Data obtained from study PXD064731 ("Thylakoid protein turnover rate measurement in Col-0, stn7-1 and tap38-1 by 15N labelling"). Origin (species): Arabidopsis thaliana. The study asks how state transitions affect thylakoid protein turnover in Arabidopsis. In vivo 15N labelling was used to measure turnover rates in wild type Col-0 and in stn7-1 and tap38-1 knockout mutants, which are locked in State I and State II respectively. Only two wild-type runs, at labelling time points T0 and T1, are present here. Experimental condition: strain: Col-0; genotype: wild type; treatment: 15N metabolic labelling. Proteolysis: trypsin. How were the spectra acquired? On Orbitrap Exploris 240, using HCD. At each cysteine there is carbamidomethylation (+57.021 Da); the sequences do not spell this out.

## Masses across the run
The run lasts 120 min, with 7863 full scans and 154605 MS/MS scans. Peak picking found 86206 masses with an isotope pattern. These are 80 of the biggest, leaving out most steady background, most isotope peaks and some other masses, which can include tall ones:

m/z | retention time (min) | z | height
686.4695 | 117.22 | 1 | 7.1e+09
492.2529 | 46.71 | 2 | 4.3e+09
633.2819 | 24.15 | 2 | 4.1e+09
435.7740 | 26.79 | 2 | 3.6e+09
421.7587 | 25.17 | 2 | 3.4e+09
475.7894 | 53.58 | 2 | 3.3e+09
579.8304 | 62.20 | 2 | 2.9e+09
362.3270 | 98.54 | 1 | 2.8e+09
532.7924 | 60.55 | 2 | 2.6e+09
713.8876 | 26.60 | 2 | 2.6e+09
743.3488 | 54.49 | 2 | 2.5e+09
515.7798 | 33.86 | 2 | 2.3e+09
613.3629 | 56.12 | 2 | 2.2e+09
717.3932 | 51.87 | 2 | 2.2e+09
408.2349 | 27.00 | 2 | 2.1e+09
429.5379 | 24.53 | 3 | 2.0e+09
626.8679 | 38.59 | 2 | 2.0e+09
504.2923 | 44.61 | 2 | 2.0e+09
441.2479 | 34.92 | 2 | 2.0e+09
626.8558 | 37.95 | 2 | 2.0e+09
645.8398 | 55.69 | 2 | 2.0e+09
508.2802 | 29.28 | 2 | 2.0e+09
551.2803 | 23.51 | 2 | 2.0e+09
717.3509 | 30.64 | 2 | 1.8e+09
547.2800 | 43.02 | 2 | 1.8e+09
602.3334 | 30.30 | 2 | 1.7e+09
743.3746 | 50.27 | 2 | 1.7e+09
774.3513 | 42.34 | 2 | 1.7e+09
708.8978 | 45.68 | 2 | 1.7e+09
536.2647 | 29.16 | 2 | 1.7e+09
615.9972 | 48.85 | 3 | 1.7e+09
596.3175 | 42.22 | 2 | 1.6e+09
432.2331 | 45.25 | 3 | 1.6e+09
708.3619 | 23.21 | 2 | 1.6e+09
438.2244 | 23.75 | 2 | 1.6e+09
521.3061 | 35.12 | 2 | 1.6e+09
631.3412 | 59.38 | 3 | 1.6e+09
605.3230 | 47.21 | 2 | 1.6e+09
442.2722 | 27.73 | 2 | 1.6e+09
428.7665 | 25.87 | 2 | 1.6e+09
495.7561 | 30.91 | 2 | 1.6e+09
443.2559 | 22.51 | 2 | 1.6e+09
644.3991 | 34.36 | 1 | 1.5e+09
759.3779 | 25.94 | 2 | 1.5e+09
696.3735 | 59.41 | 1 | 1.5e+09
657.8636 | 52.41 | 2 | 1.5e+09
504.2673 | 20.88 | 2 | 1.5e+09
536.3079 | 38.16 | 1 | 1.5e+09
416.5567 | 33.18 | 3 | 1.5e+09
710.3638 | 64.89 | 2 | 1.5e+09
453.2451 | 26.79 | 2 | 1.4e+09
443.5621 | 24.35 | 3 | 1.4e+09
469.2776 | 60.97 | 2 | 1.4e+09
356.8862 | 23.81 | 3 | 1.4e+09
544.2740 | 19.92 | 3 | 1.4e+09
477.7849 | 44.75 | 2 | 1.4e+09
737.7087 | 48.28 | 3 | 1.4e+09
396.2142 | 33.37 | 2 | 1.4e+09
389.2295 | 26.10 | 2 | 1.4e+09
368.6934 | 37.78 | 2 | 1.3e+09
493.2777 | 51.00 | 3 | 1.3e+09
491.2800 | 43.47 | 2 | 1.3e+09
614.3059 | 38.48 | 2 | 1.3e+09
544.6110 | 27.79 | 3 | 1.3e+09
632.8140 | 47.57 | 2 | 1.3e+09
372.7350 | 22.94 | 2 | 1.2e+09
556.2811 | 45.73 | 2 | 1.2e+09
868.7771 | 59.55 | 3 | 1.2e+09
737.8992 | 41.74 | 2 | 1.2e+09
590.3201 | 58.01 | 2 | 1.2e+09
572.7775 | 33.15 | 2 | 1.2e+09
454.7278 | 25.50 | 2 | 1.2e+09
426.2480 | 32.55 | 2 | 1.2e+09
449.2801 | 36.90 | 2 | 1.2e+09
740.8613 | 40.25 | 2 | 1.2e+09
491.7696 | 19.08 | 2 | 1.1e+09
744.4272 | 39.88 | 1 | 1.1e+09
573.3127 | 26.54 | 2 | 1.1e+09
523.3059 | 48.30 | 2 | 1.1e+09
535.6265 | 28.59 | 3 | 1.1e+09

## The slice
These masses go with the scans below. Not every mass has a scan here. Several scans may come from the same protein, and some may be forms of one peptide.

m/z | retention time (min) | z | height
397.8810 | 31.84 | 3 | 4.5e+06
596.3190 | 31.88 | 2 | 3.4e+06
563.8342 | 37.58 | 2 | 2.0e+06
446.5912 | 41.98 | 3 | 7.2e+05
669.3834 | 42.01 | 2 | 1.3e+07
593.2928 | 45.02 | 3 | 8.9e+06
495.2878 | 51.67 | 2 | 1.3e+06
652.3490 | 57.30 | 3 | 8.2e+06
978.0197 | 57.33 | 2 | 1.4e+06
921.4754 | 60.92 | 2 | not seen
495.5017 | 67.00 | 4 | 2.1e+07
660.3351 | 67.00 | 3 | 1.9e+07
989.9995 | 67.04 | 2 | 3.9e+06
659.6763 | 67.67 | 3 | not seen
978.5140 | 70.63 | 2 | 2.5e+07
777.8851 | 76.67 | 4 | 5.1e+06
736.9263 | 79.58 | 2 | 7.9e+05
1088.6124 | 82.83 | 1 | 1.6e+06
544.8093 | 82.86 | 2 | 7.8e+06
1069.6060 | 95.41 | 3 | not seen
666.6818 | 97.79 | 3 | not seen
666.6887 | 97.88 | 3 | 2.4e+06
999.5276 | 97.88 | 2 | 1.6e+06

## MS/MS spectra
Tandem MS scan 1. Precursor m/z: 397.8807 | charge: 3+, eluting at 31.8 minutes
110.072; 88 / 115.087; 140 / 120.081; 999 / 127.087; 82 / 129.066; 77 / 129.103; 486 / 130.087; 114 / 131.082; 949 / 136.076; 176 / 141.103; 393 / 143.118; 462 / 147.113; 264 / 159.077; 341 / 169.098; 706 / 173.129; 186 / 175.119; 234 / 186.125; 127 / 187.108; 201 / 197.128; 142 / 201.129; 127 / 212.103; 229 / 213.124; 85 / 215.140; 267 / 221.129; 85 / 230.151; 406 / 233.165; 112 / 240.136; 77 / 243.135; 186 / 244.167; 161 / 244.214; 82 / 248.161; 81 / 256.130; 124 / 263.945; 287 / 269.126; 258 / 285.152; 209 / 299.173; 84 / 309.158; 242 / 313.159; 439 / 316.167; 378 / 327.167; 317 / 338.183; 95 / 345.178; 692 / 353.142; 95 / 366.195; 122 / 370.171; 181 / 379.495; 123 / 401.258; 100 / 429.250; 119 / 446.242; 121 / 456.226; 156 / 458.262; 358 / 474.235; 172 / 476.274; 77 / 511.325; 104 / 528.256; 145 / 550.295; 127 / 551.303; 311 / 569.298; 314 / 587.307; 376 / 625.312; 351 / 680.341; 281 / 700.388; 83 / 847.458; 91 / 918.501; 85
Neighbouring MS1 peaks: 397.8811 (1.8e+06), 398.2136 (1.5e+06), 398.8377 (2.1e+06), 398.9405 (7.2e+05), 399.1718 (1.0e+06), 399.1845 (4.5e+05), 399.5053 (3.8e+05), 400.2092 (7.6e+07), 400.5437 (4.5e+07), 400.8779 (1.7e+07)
Ranked matches:
  SAPAFIELDTK - 99%
Protein: ATP synthase subunit beta, chloroplastic (atpB, P19366)
Fragment ions: 120.081 = imm F, 129.103 = y1-H2O+, 130.087 = y1-NH3+, 131.082 = a2+, 141.103 = int(AP-CO), 147.113 = y1+, 159.077 = b2+, 169.098 = int(AP), 215.140 = int(IE-CO), 230.151 = y2-H2O+, 240.136 = int(APA), 243.135 = int(IE), 248.161 = y2+, 256.130 = b3+, 299.173 = a4+, 309.158 = b4-H2O+, 316.167 = int(PAF), 327.167 = b4+, 345.178 = y3-H2O+, 429.250 = int(PAFI), 446.242 = a5+, 456.226 = b5-H2O+, 458.262 = y4-H2O+, 474.235 = b5+, 476.274 = y4+, 700.388 = y6-H2O+, 847.458 = y7-H2O+, 918.501 = y8-H2O+

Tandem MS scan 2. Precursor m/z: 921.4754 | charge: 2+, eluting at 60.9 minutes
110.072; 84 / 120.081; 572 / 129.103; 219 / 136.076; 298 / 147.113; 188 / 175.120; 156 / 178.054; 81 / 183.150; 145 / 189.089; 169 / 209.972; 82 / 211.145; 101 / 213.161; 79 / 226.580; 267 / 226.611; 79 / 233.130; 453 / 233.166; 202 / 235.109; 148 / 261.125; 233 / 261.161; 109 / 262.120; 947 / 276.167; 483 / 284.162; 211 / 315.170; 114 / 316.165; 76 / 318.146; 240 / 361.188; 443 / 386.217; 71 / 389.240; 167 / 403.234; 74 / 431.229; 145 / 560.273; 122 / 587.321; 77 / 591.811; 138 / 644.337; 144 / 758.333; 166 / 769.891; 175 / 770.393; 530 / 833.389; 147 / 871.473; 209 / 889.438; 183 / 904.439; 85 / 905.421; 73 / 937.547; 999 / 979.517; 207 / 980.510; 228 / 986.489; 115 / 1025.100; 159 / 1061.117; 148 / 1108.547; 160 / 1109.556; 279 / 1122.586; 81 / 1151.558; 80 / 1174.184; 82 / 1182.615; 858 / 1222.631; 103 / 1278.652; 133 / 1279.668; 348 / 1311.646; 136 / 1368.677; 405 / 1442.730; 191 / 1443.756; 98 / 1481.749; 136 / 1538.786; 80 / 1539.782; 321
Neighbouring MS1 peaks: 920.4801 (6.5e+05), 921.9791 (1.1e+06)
Ranked matches:
  FNVLGEPVDNLGPVDTR - 99%
Protein: ATP synthase subunit beta, chloroplastic (atpB, P19366)
Fragment ions: 120.081 = imm F, 175.120 = y1+, 262.120 = b2+, 276.167 = y2+, 361.188 = b3+, 587.321 = y5+, 591.811 = y11++, 644.337 = y6+, 871.473 = y8+, 986.489 = y9+, 1182.615 = y11+, 1311.646 = y12+, 1368.677 = y13+, 1481.749 = y14+

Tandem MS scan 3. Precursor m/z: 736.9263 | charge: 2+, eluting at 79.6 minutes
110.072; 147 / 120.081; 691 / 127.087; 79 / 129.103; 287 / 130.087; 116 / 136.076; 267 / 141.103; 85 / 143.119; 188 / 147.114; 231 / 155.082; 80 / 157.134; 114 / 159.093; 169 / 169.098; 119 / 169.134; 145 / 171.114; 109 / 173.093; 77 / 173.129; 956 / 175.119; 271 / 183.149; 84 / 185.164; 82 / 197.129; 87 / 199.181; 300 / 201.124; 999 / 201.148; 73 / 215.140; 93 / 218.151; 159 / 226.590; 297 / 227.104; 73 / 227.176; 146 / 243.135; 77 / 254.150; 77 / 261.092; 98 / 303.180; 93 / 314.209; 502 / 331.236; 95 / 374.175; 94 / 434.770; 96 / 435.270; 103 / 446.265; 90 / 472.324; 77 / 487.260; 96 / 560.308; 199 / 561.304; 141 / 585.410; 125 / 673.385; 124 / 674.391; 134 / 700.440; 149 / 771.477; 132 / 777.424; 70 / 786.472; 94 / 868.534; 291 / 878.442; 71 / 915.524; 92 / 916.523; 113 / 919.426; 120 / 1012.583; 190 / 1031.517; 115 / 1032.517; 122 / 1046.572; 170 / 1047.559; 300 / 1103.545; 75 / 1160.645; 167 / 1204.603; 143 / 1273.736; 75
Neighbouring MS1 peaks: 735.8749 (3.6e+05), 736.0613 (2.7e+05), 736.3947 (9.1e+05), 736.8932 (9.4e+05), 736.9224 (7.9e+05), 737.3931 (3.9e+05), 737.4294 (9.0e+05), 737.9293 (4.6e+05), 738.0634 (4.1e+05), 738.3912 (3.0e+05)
Ranked matches:
  TVLIMELINN[Deamidated]IAK - 95%
Protein: ATP synthase subunit beta, chloroplastic (atpB, P19366)
Fragment ions: 129.103 = y1-H2O+, 130.087 = y1-NH3+, 147.114 = y1+, 173.129 = a2+, 201.124 = b2+, 218.151 = y2+, 314.209 = b3+, 331.236 = y3+, 374.175 = int(IME), 446.265 = y4+, 487.260 = int(LIME), 560.308 = y5+, 673.385 = y6+, 786.472 = y7+, 915.524 = y8+, 1046.572 = y9+

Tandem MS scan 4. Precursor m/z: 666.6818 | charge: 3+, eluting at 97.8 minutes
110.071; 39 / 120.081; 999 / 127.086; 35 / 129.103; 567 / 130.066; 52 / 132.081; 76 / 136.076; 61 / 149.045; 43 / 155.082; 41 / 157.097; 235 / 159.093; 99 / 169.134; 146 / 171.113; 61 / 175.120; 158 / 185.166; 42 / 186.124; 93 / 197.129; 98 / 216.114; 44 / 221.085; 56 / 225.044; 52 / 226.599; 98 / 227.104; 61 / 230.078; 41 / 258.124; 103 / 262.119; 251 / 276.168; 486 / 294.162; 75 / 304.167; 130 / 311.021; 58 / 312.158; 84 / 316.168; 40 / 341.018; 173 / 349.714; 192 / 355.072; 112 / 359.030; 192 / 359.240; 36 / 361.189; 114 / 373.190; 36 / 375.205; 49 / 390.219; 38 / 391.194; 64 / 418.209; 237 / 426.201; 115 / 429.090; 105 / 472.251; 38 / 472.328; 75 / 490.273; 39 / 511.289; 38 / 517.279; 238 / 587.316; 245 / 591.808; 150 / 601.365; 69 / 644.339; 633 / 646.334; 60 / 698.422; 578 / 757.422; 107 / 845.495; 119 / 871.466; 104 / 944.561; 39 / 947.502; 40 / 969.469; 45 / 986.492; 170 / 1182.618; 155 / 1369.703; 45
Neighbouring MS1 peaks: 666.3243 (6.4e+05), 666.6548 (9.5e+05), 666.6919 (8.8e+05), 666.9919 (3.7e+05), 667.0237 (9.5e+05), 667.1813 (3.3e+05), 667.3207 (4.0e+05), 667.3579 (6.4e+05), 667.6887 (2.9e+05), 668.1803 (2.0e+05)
Against scan 2, the neutral mass is about 156.09 Da heavier. Recurring here: scan 2's y1+, y2+, y5+, y6+, y8+, y9+, y11+ and y11++. Moved by the same mass: scan 2's b2+ to 418.209 (b3+ here), b3+ to 517.279 (b4+ here).
Ranked matches:
  [Carbamyl]-IFNVLGEPVDNLGPVDTR - 90%
Protein: ATP synthase subunit beta, chloroplastic (atpB, P19366)
Fragment ions: 120.081 = imm F, 127.086 = int(GP-CO), 129.103 = a1+, 155.082 = int(GP), 157.097 = b1+, 169.134 = int(PV-CO), 171.113 = int(LG), 175.120 = y1+, 197.129 = int(PV), 227.104 = int(EP), 230.078 = int(DN), 262.119 = int(FN), 276.168 = y2+, 294.162 = y5++, 304.167 = b2+, 312.158 = int(PVD), 361.189 = int(FNV), 390.219 = a3+, 391.194 = y3+, 418.209 = b3+, 426.201 = int(PVDN), 472.251 = y4-H2O+, 517.279 = b4+, 587.316 = y5+, 591.808 = y11++, 644.339 = y6+, 757.422 = y7+, 871.466 = y8+, 969.469 = y9-NH3+, 986.492 = y9+, 1182.618 = y11+

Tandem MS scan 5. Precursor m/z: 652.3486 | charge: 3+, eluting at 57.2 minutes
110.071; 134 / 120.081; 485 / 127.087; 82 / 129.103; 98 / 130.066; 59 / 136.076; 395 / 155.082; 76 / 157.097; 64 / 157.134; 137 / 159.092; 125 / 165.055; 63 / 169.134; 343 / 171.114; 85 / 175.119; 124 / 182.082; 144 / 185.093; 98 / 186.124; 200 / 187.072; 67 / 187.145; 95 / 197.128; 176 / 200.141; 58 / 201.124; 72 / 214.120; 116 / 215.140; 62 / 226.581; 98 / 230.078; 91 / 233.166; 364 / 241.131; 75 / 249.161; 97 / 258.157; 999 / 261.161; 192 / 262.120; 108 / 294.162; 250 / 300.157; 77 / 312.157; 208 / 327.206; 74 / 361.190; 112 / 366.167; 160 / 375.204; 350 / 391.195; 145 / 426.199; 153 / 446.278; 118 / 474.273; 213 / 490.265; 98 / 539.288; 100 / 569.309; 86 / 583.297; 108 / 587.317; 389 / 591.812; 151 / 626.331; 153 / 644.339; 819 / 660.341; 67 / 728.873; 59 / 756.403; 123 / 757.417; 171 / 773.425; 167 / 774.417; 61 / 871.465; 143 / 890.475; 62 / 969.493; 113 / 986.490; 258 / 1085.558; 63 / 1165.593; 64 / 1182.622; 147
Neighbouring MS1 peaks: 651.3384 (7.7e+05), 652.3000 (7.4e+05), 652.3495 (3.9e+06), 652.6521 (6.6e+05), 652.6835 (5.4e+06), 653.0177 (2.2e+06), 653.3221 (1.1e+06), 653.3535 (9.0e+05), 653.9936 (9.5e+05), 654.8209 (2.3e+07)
Relative to scan 4, this peptide measures about 43.00 Da lighter. Shared peaks include scan 4's y5+, y5++, y6+, y7+, y8+, y9+, y11+ and y11++. Shifted by that mass: scan 4's b2+ to 261.161, b3+ to 375.204, b4+ to 474.273.
Ranked matches:
  IFNVLGEPVDNLGPVDTR - 99%
Protein: ATP synthase subunit beta, chloroplastic (atpB, P19366)
Fragment ions: 120.081 = imm F, 127.087 = int(GP-CO), 155.082 = int(GP), 169.134 = int(PV-CO), 171.114 = int(LG), 175.119 = y1+, 186.124 = int(NV-CO), 187.072 = int(GE), 197.128 = int(PV), 214.120 = int(NV), 230.078 = int(DN), 233.166 = a2+, 258.157 = y2-H2O+, 261.161 = b2+, 262.120 = int(FN), 294.162 = y5++, 300.157 = int(LGE), 312.157 = int(PVD), 327.206 = int(NVL), 361.190 = int(FNV), 375.204 = b3+, 391.195 = y3+, 426.199 = int(PVDN), 446.278 = a4+, 474.273 = b4+, 490.265 = y4+, 539.288 = int(PVDNL), 569.309 = y5-H2O+, 583.297 = y11-NH3++, 587.317 = y5+, 591.812 = y11++, 626.331 = y6-H2O+, 644.339 = y6+, 756.403 = b7-NH3+, 757.417 = y7+, 773.425 = b7+, 871.465 = y8+, 986.490 = y9+, 1085.558 = y10+, 1165.593 = y11-NH3+, 1182.622 = y11+

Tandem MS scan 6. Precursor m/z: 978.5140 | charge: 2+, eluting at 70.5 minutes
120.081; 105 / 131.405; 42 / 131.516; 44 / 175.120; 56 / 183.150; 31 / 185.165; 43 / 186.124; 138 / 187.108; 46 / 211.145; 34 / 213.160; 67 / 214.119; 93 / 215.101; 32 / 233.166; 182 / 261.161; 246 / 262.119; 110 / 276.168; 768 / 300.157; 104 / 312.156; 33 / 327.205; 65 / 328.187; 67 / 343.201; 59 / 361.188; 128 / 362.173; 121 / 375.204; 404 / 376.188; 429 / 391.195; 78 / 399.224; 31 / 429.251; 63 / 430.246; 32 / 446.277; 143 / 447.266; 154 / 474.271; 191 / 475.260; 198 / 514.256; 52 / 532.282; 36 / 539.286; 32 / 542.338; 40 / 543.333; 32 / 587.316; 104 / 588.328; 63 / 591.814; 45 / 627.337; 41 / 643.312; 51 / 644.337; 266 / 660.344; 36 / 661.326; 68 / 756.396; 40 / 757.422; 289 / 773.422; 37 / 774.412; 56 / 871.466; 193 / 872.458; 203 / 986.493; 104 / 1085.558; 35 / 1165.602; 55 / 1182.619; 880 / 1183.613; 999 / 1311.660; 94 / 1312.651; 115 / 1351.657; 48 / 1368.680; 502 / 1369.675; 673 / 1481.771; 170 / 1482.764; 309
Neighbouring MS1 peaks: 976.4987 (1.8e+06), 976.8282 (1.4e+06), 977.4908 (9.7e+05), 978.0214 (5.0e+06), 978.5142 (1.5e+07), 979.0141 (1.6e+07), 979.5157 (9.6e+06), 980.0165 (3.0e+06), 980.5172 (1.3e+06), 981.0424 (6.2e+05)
Relative to scan 5, this peptide measures about 0.99 Da heavier. Shared peaks include that scan's y1+, y3+, y5+, y6+, y7+, y9+, y11+ and y11++. Shifted by that mass: that scan's b3+ to 376.188, b4+ to 475.260, b7+ to 774.412.
Ranked matches:
  IFN[Deamidated]VLGEPVDNLGPVDTR - 80%
  IFNVLGEPVDNLGPVDTR via the M+1 peak - 15%
Either deamidation, or the instrument picked a heavier isotope.
Protein: ATP synthase subunit beta, chloroplastic (atpB, P19366)
Fragment ions for the first candidate: 120.081 = imm F, 175.120 = y1+, 185.165 = int(VL-CO), 213.160 = int(VL), 233.166 = a2+, 261.161 = b2+, 276.168 = y2+, 300.157 = int(LGE), 312.156 = int(PVD), 328.187 = int(N[Deamidated]VL), 362.173 = int(FN[Deamidated]V), 376.188 = b3+, 391.195 = y3+, 399.224 = int(VLGE), 475.260 = b4+, 539.286 = int(PVDNL), 587.316 = y5+, 591.814 = y11++, 644.337 = y6+, 756.396 = b7-H2O+, 757.422 = y7+, 774.412 = b7+, 871.466 = b8+, 986.493 = y9+, 1085.558 = b10+, 1165.602 = y11-NH3+, 1182.619 = y11+, 1183.613 = y11+ 13C, 1311.660 = y12+, 1351.657 = y13-NH3+, 1368.680 = y13+, 1369.675 = y13+ 13C, 1481.771 = y14+

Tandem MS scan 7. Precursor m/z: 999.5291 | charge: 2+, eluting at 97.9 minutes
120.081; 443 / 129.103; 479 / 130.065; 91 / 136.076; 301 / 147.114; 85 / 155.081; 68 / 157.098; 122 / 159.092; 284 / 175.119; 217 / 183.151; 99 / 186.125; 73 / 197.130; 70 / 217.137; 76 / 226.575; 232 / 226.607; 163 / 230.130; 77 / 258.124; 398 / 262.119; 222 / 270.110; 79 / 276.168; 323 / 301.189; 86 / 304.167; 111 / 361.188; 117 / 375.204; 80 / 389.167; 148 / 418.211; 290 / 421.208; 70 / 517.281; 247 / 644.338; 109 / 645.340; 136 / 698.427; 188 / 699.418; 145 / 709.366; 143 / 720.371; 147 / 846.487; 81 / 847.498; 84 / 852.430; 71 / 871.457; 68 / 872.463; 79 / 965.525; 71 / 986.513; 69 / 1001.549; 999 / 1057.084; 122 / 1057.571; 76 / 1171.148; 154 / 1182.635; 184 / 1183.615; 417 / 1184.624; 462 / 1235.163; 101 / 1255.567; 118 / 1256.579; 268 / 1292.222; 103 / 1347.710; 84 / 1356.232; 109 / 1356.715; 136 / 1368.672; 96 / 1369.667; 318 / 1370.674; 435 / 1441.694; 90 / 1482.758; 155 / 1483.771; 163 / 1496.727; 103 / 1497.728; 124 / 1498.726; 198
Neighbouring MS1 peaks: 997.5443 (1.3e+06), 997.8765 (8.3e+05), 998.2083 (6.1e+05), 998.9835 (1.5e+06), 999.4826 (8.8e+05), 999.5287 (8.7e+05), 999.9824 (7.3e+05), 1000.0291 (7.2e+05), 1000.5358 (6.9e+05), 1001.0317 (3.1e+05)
Same neutral mass as scan 4, in a different charge state and at about the same time. Shared peaks include that scan's b1+, b2+, b3+, b4+, y1+, y2+, y6+ and y8+.
Ranked matches:
  [Carbamyl]-IFNVLGEPVDNLGPVDTR - 90%
Protein: ATP synthase subunit beta, chloroplastic (atpB, P19366)
Fragment ions: 120.081 = imm F, 129.103 = a1+, 157.098 = b1+, 175.119 = y1+, 276.168 = y2+, 304.167 = b2+, 361.188 = int(FNV), 418.211 = b3+, 517.281 = b4+, 644.338 = y6+, 871.457 = y8+, 1368.672 = y13+

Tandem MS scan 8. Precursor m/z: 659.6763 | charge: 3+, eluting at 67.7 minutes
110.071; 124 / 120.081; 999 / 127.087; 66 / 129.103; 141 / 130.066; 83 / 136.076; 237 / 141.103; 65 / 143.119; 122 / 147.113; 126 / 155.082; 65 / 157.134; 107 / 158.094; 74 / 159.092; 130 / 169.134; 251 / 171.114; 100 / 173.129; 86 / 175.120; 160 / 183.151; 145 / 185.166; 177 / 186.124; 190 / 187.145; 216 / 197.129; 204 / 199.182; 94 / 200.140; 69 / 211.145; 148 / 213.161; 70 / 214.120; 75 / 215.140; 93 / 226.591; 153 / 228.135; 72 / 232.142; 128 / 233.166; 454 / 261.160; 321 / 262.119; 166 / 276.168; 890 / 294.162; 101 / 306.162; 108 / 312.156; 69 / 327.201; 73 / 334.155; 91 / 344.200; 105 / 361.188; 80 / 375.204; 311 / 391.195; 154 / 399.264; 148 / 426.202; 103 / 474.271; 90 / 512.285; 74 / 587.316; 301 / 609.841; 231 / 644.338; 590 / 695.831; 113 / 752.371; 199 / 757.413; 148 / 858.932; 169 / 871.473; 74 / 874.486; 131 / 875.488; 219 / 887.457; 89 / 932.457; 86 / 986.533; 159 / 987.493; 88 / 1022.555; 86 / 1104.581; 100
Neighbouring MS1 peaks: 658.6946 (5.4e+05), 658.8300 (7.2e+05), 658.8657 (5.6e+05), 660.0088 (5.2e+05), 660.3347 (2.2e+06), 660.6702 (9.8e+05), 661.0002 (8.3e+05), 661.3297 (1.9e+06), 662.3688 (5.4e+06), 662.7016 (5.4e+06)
Compared with scan 5, the neutral mass is about 21.98 Da heavier. Recurring here: that scan's b4+, y1+, y3+, y5+, y5++, y6+, y7+ and y8+.
Ranked matches:
  IFNVLGEPVDNLGPVDTR + a sodium ion in place of a proton (+21.982 Da) (site open) - 90%
Protein: ATP synthase subunit beta, chloroplastic (atpB, P19366)
Fragment ions: 120.081 = imm F, 127.087 = int(GP-CO), 143.119 = int(LG-CO), 155.082 = int(GP), 158.094 = y1-NH3+, 169.134 = int(PV-CO), 171.114 = int(LG), 175.120 = y1+, 185.166 = int(VL-CO), 186.124 = int(NV-CO), 197.129 = int(PV), 200.140 = int(NL-CO), 213.161 = int(VL), 214.120 = int(NV), 228.135 = int(NL), 233.166 = a2+, 261.160 = b2+, 262.119 = int(FN), 276.168 = y2+, 294.162 = y5++, 312.156 = int(PVD), 327.201 = int(NVL), 361.188 = int(FNV), 375.204 = b3+, 391.195 = y3+, 426.202 = int(PVDN), 474.271 = b4+, 587.316 = y5+, 644.338 = y6+, 695.831 = y13++, 752.371 = y14++, 757.413 = y7+, 858.932 = y16++, 871.473 = y8+, 932.457 = y17++

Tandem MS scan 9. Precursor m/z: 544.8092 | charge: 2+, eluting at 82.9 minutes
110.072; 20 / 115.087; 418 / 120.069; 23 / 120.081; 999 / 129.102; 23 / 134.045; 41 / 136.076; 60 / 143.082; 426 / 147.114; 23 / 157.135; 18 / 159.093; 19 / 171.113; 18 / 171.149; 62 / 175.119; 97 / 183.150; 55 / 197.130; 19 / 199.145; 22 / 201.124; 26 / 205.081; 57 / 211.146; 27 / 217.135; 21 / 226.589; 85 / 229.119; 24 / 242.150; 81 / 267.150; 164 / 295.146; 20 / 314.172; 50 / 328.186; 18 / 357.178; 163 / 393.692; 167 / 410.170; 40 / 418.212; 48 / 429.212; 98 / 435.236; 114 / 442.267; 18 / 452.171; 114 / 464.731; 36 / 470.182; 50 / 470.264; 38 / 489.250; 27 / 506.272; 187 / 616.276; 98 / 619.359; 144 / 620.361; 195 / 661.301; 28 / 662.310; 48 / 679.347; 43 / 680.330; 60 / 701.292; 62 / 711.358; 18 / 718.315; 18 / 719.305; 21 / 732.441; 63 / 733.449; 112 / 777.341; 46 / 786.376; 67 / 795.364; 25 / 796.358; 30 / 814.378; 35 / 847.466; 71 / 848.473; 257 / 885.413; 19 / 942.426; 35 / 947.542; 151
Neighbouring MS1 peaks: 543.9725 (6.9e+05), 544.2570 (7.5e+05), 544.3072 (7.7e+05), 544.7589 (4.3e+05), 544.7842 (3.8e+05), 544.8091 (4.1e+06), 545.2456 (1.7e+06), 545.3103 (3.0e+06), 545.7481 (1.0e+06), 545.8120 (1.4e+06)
Ranked matches:
  [Carbamyl]-VVDLLAPYR - 90%
Protein: ATP synthase subunit beta, chloroplastic (atpB, P19366)
Fragment ions: 115.087 = a1+, 136.076 = imm Y, 143.082 = b1+, 175.119 = y1+, 242.150 = b2+, 328.186 = int(VDL), 357.178 = b3+, 418.212 = y3-NH3+, 435.236 = y3+, 442.267 = a4+, 470.264 = b4+, 489.250 = y4-NH3+, 506.272 = y4+, 619.359 = y5+, 732.441 = y6+, 847.466 = y7+

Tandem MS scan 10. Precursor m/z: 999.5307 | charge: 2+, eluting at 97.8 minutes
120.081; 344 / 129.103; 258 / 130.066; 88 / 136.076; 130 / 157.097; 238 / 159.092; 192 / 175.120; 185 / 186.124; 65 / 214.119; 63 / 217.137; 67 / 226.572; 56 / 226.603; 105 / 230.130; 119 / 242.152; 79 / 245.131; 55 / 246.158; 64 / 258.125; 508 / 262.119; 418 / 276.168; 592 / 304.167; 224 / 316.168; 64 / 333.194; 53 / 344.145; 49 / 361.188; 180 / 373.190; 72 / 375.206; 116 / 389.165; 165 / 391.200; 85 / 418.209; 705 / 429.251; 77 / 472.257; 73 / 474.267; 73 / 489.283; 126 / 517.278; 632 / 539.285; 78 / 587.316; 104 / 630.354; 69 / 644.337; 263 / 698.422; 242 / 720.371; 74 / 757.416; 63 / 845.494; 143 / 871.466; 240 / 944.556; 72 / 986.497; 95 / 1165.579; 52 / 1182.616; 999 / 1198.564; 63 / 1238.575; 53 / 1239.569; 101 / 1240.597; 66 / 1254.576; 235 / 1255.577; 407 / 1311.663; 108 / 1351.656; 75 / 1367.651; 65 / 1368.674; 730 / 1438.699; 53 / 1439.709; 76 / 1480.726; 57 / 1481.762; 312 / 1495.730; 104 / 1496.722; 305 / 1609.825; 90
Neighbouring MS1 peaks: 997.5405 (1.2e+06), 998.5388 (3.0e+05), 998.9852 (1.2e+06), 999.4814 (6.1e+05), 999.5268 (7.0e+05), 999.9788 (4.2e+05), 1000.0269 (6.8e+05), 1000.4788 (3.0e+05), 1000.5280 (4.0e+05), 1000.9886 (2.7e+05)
The same precursor as scan 7 and at about the same time. The peaks in common include scan 7's b2+, b3+, b4+, y1+, y2+, y6+, y8+ and y13+.
Ranked matches:
  [Carbamyl]-IFNVLGEPVDNLGPVDTR - 90%
Protein: ATP synthase subunit beta, chloroplastic (atpB, P19366)
Fragment ions: 120.081 = imm F, 129.103 = a1+, 157.097 = b1+, 175.120 = y1+, 186.124 = int(NV-CO), 214.119 = int(NV), 262.119 = int(FN), 276.168 = y2+, 304.167 = b2+, 361.188 = int(FNV), 418.209 = b3+, 472.257 = y4-H2O+, 489.283 = a4+, 517.278 = b4+, 539.285 = int(PVDNL), 587.316 = y5+, 644.337 = y6+, 757.416 = y7+, 871.466 = y8+, 986.497 = y9+, 1165.579 = y11-NH3+, 1182.616 = y11+, 1311.663 = y12+, 1351.656 = y13-NH3+, 1368.674 = y13+, 1481.762 = y14+

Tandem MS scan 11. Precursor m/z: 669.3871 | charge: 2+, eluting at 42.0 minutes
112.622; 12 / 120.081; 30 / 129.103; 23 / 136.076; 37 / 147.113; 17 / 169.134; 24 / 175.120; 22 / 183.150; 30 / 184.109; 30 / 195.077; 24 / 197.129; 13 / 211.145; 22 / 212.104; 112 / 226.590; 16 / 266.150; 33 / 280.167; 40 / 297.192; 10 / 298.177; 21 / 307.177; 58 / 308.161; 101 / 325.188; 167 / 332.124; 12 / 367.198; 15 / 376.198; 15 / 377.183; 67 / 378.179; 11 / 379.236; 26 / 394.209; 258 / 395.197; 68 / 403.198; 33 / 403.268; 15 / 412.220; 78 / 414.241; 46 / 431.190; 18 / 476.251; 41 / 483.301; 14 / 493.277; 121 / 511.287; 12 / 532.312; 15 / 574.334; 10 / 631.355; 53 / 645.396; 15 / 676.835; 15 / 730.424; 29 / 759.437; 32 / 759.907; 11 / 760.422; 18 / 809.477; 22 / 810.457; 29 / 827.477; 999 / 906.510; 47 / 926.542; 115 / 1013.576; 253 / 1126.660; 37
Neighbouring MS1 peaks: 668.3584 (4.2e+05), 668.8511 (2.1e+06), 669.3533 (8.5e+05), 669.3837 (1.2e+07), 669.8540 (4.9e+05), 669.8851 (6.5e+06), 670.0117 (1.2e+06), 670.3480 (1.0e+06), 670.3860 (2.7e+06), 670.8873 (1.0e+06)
Ranked matches:
  NPLSVPVGGATLGR - 99%
Protein: ATP synthase subunit beta, chloroplastic (atpB, P19366)
Fragment ions: 169.134 = int(VP-CO), 175.120 = y1+, 183.150 = int(PL-CO), 184.109 = a2+, 195.077 = b2-NH3+, 197.129 = int(VP), 211.145 = int(PL), 212.104 = b2+, 280.167 = int(PLS-H2O), 297.192 = a3+, 298.177 = int(PLS), 307.177 = b3-H2O+, 308.161 = b3-NH3+, 325.188 = b3+, 394.209 = b4-H2O+, 395.197 = b4-NH3+, 412.220 = b4+, 414.241 = y9++, 493.277 = b5-H2O+, 511.287 = b5+, 574.334 = y6+, 631.355 = y7+, 730.424 = y8+, 810.457 = y9-NH3+, 827.477 = y9+, 926.542 = y10+, 1013.576 = y11+, 1126.660 = y12+

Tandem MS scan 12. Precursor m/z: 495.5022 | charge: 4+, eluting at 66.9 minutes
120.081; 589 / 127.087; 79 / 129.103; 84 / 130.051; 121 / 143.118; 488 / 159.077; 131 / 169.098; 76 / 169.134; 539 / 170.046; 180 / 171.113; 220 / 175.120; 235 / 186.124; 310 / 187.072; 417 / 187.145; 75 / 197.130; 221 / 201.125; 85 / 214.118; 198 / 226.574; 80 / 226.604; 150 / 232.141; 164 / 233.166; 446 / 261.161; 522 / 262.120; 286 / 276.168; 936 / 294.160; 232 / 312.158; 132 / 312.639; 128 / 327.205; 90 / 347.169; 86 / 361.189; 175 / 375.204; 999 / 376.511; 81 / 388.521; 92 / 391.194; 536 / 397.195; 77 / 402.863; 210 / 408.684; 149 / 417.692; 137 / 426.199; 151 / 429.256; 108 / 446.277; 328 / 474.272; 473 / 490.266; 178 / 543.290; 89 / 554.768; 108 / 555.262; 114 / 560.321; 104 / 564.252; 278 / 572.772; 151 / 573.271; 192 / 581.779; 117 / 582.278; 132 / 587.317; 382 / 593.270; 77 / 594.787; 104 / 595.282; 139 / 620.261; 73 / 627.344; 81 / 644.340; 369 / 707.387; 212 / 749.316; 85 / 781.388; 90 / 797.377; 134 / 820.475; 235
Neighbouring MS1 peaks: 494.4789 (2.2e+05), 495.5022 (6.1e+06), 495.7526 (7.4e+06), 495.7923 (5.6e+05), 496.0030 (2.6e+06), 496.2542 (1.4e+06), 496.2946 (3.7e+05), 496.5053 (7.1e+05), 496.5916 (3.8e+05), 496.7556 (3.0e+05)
Against scan 5, the neutral mass is about 23.96 Da heavier. The peaks in common include that scan's b3+, b4+, y1+, y3+, y4+, y5+, y5++ and y6+.
Ranked matches:
  IFNVLGEPVDNLGPVDTR + an aluminium ion in place of three protons (+23.958 Da) (site open) - 90%
Protein: ATP synthase subunit beta, chloroplastic (atpB, P19366)
Fragment ions: 120.081 = imm F, 143.118 = int(LG-CO), 159.077 = int(GE-CO), 169.134 = int(PV-CO), 171.113 = int(LG), 175.120 = y1+, 186.124 = int(NV-CO), 187.072 = int(GE), 197.130 = int(PV), 214.118 = int(NV), 233.166 = a2+, 261.161 = b2+, 262.120 = int(FN), 276.168 = y2+, 294.160 = y5++, 312.158 = int(PVD), 327.205 = int(NVL), 361.189 = int(FNV), 375.204 = b3+, 391.194 = y3+, 446.277 = a4+, 474.272 = b4+, 490.266 = y4+, 555.262 = y10++, 587.317 = y5+, 594.787 = y11-H2O++, 595.282 = y11-NH3++, 620.261 = int(PVD[Cation:Al]NLG), 644.340 = y6+

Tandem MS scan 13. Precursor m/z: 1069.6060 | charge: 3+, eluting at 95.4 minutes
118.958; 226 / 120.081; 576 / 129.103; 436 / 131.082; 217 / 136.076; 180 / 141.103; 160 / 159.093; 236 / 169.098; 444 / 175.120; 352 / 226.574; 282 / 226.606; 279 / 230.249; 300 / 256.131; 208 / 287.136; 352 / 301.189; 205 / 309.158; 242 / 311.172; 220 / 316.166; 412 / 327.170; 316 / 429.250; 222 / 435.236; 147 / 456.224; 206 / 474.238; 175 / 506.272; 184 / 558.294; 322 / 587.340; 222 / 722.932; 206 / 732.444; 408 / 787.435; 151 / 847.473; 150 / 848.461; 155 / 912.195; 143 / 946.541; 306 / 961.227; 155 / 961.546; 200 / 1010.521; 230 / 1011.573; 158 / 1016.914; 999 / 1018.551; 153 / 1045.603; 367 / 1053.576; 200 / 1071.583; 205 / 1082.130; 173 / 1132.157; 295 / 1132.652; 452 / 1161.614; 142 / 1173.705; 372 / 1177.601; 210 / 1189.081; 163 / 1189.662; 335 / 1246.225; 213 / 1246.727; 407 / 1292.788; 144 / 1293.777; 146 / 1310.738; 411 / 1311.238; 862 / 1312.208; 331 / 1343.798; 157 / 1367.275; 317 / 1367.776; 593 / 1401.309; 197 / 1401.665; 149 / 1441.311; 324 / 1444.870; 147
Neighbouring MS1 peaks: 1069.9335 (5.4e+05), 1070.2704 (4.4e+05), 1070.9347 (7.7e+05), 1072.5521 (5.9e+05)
Relative to scan 1, the neutral mass is about 2015.18 Da heavier. Shared peaks include that scan's b3+, b4+ and b5+.
Ranked matches:
  SAPAFIELDTKLSIFETGIKVVDLLAPYR - 99%
Protein: ATP synthase subunit beta, chloroplastic (atpB, P19366)
Fragment ions: 120.081 = imm F, 131.082 = a2+, 136.076 = imm Y, 175.120 = y1+, 256.131 = b3+, 309.158 = b4-H2O+, 316.166 = int(PAF), 327.170 = b4+, 429.250 = int(PAFI), 435.236 = y3+, 456.224 = b5-H2O+, 474.238 = b5+, 506.272 = y4+, 558.294 = int(PAFIE), 722.932 = y13++, 732.444 = y6+, 847.473 = y7+, 946.541 = y8+, 1016.914 = y27+++, 1045.603 = y9+, 1132.157 = y20++, 1132.652 = y20++ 13C, 1173.705 = y10+, 1189.662 = y21++, 1246.225 = y22++, 1246.727 = y22++ 13C, 1310.738 = y23++, 1311.238 = y23++ 13C, 1343.798 = y12+, 1367.275 = y24++, 1367.776 = y24++ 13C, 1444.870 = y13+

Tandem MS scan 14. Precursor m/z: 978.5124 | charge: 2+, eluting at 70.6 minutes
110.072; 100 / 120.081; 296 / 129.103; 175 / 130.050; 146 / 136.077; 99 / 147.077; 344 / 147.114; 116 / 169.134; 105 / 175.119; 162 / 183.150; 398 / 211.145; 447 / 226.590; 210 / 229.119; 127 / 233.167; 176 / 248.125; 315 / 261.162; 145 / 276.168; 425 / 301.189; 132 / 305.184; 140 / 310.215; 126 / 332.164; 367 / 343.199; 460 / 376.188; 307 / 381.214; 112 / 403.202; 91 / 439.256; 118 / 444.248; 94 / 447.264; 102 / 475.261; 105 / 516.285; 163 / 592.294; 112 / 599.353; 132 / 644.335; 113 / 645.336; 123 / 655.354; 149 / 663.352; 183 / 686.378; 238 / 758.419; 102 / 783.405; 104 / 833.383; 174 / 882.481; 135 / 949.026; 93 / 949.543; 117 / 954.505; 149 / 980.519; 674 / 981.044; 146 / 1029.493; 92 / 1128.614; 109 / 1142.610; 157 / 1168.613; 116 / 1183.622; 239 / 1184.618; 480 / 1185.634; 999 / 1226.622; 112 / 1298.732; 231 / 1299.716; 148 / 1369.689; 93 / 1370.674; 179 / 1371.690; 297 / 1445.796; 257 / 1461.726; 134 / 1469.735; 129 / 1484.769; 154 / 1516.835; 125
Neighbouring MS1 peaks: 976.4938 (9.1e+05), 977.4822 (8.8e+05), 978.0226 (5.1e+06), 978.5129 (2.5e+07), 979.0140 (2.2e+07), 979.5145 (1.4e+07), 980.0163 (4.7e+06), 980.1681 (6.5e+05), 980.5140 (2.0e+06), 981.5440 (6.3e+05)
Against scan 5, this peptide measures about 0.99 Da heavier. Shared peaks include that scan's b2+, y1+ and y6+. Shifted by that mass: that scan's b3+ to 376.188, b4+ to 475.261.
Ranked matches:
  IFN[Deamidated]VLGEPVDNLGPVDTR - 55%
Protein: ATP synthase subunit beta, chloroplastic (atpB, P19366), if the peptide is right
Fragment ions: 120.081 = imm F, 175.119 = y1+, 233.167 = a2+, 261.162 = b2+, 276.168 = y2+, 376.188 = b3+, 447.264 = a4+, 475.261 = b4+, 644.335 = y6+, 1369.689 = b13+

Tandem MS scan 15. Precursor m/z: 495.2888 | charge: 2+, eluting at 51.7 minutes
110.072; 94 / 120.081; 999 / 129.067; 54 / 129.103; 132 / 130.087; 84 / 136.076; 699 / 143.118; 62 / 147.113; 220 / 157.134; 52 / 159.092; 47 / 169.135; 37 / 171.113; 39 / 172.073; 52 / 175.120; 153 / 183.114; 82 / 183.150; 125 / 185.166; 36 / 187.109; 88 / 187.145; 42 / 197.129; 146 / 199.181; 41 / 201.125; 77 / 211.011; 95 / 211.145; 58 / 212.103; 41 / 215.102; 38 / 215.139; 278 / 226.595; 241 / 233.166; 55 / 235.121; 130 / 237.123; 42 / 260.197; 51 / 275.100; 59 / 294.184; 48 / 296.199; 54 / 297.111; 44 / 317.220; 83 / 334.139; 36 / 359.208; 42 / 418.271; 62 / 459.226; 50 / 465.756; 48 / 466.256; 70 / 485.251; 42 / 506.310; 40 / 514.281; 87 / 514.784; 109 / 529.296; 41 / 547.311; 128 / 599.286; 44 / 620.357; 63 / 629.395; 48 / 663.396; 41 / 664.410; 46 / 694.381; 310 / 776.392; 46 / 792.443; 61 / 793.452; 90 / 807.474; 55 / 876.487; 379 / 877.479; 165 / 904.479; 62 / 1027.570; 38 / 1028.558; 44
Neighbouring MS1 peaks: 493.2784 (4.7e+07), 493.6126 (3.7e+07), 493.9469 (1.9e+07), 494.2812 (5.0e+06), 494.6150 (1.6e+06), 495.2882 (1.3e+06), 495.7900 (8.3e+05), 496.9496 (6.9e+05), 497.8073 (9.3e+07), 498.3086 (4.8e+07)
Ranked matches:
  LS[Dehydrated]IFETGIK - 85%
Protein: ATP synthase subunit beta, chloroplastic (atpB, P19366)
Fragment ions: 120.081 = imm F, 129.103 = y1-H2O+, 130.087 = y1-NH3+, 147.113 = y1+, 183.114 = b2+, 201.125 = y4-NH3++, 260.197 = y2+, 296.199 = b3+, 317.220 = y3+, 418.271 = y4+, 459.226 = int(S[Dehydrated]IFE), 529.296 = y5-H2O+, 547.311 = y5+, 694.381 = y6+, 876.487 = y8+

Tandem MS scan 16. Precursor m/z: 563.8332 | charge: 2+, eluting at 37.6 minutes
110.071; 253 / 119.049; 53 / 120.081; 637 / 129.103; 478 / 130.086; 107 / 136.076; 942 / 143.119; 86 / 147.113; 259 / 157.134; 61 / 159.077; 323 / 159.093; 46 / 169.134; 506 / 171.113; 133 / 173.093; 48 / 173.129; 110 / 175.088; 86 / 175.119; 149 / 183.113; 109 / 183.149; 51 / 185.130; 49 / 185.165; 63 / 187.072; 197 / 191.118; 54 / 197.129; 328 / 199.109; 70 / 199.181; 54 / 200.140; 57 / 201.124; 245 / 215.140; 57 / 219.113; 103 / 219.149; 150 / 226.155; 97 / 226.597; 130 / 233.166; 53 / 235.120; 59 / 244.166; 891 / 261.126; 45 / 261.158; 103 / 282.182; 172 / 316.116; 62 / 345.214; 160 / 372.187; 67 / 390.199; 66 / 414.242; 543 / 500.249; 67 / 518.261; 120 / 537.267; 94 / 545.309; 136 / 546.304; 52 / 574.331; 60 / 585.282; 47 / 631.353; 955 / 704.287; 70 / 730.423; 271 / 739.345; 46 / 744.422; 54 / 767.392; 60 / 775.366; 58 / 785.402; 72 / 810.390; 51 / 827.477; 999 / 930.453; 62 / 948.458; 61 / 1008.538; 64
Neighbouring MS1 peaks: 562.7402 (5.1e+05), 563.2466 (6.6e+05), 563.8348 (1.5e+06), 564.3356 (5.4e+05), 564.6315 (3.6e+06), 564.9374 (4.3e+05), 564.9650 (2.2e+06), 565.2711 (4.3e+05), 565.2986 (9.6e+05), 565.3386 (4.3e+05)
Against scan 11, the neutral mass is about 211.11 Da lighter. Shared peaks include that scan's y1+, y6+, y7+, y8+, y9+ and y9++.
Ranked matches:
  LSVPVGGATLGR - 99%
Protein: ATP synthase subunit beta, chloroplastic (atpB, P19366)
Fragment ions: 173.129 = a2+, 175.119 = y1+, 183.113 = b2-H2O+, 201.124 = b2+, 282.182 = b3-H2O+, 414.242 = y9++, 574.331 = y6+, 631.353 = y7+, 730.423 = y8+, 827.477 = y9+

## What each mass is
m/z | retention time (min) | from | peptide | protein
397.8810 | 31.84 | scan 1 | SAPAFIELDTK | atpB
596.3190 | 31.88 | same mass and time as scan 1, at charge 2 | SAPAFIELDTK | atpB
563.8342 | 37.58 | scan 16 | LSVPVGGATLGR | atpB
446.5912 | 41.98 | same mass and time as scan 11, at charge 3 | NPLSVPVGGATLGR | atpB
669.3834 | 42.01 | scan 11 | NPLSVPVGGATLGR | atpB
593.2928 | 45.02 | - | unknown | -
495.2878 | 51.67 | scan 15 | LS[Dehydrated]IFETGIK | atpB
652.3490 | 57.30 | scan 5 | IFNVLGEPVDNLGPVDTR | atpB
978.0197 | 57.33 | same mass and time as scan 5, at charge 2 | IFNVLGEPVDNLGPVDTR | atpB
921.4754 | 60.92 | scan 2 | FNVLGEPVDNLGPVDTR | atpB
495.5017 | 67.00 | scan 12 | IFNVLGEPVDNLGPVDTR with an aluminium ion in place of three protons (+23.958 Da) (unlocalised) | atpB
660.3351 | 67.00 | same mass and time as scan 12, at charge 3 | IFNVLGEPVDNLGPVDTR and an aluminium ion in place of three protons (+23.958 Da), position not fixed by the fragments | atpB
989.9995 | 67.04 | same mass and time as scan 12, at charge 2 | IFNVLGEPVDNLGPVDTR plus an aluminium ion in place of three protons (+23.958 Da), site not determined | atpB
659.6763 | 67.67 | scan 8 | IFNVLGEPVDNLGPVDTR plus a sodium ion in place of a proton (+21.982 Da), site not determined | atpB
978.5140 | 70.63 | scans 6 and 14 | IFN[Deamidated]VLGEPVDNLGPVDTR (uncertain) | atpB
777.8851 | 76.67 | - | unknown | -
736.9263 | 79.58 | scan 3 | TVLIMELINN[Deamidated]IAK | atpB
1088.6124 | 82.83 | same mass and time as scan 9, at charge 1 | [Carbamyl]-VVDLLAPYR | atpB
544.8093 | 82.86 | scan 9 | [Carbamyl]-VVDLLAPYR | atpB
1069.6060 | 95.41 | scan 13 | SAPAFIELDTKLSIFETGIKVVDLLAPYR | atpB
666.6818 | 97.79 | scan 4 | [Carbamyl]-IFNVLGEPVDNLGPVDTR | atpB
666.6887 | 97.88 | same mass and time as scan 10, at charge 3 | [Carbamyl]-IFNVLGEPVDNLGPVDTR | atpB
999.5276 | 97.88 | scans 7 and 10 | [Carbamyl]-IFNVLGEPVDNLGPVDTR | atpB

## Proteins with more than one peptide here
- Scans 1, 2, 3, 4, 5, 6, 7, 8, 9, 10, 11, 12, 13, 15 and 16: 9 peptides of ATP synthase subunit beta, chloroplastic (atpB, P19366). These scans cover residues 96-127, 135-163 and 179-191 of its 498 residues. Scan 14 may belong here too.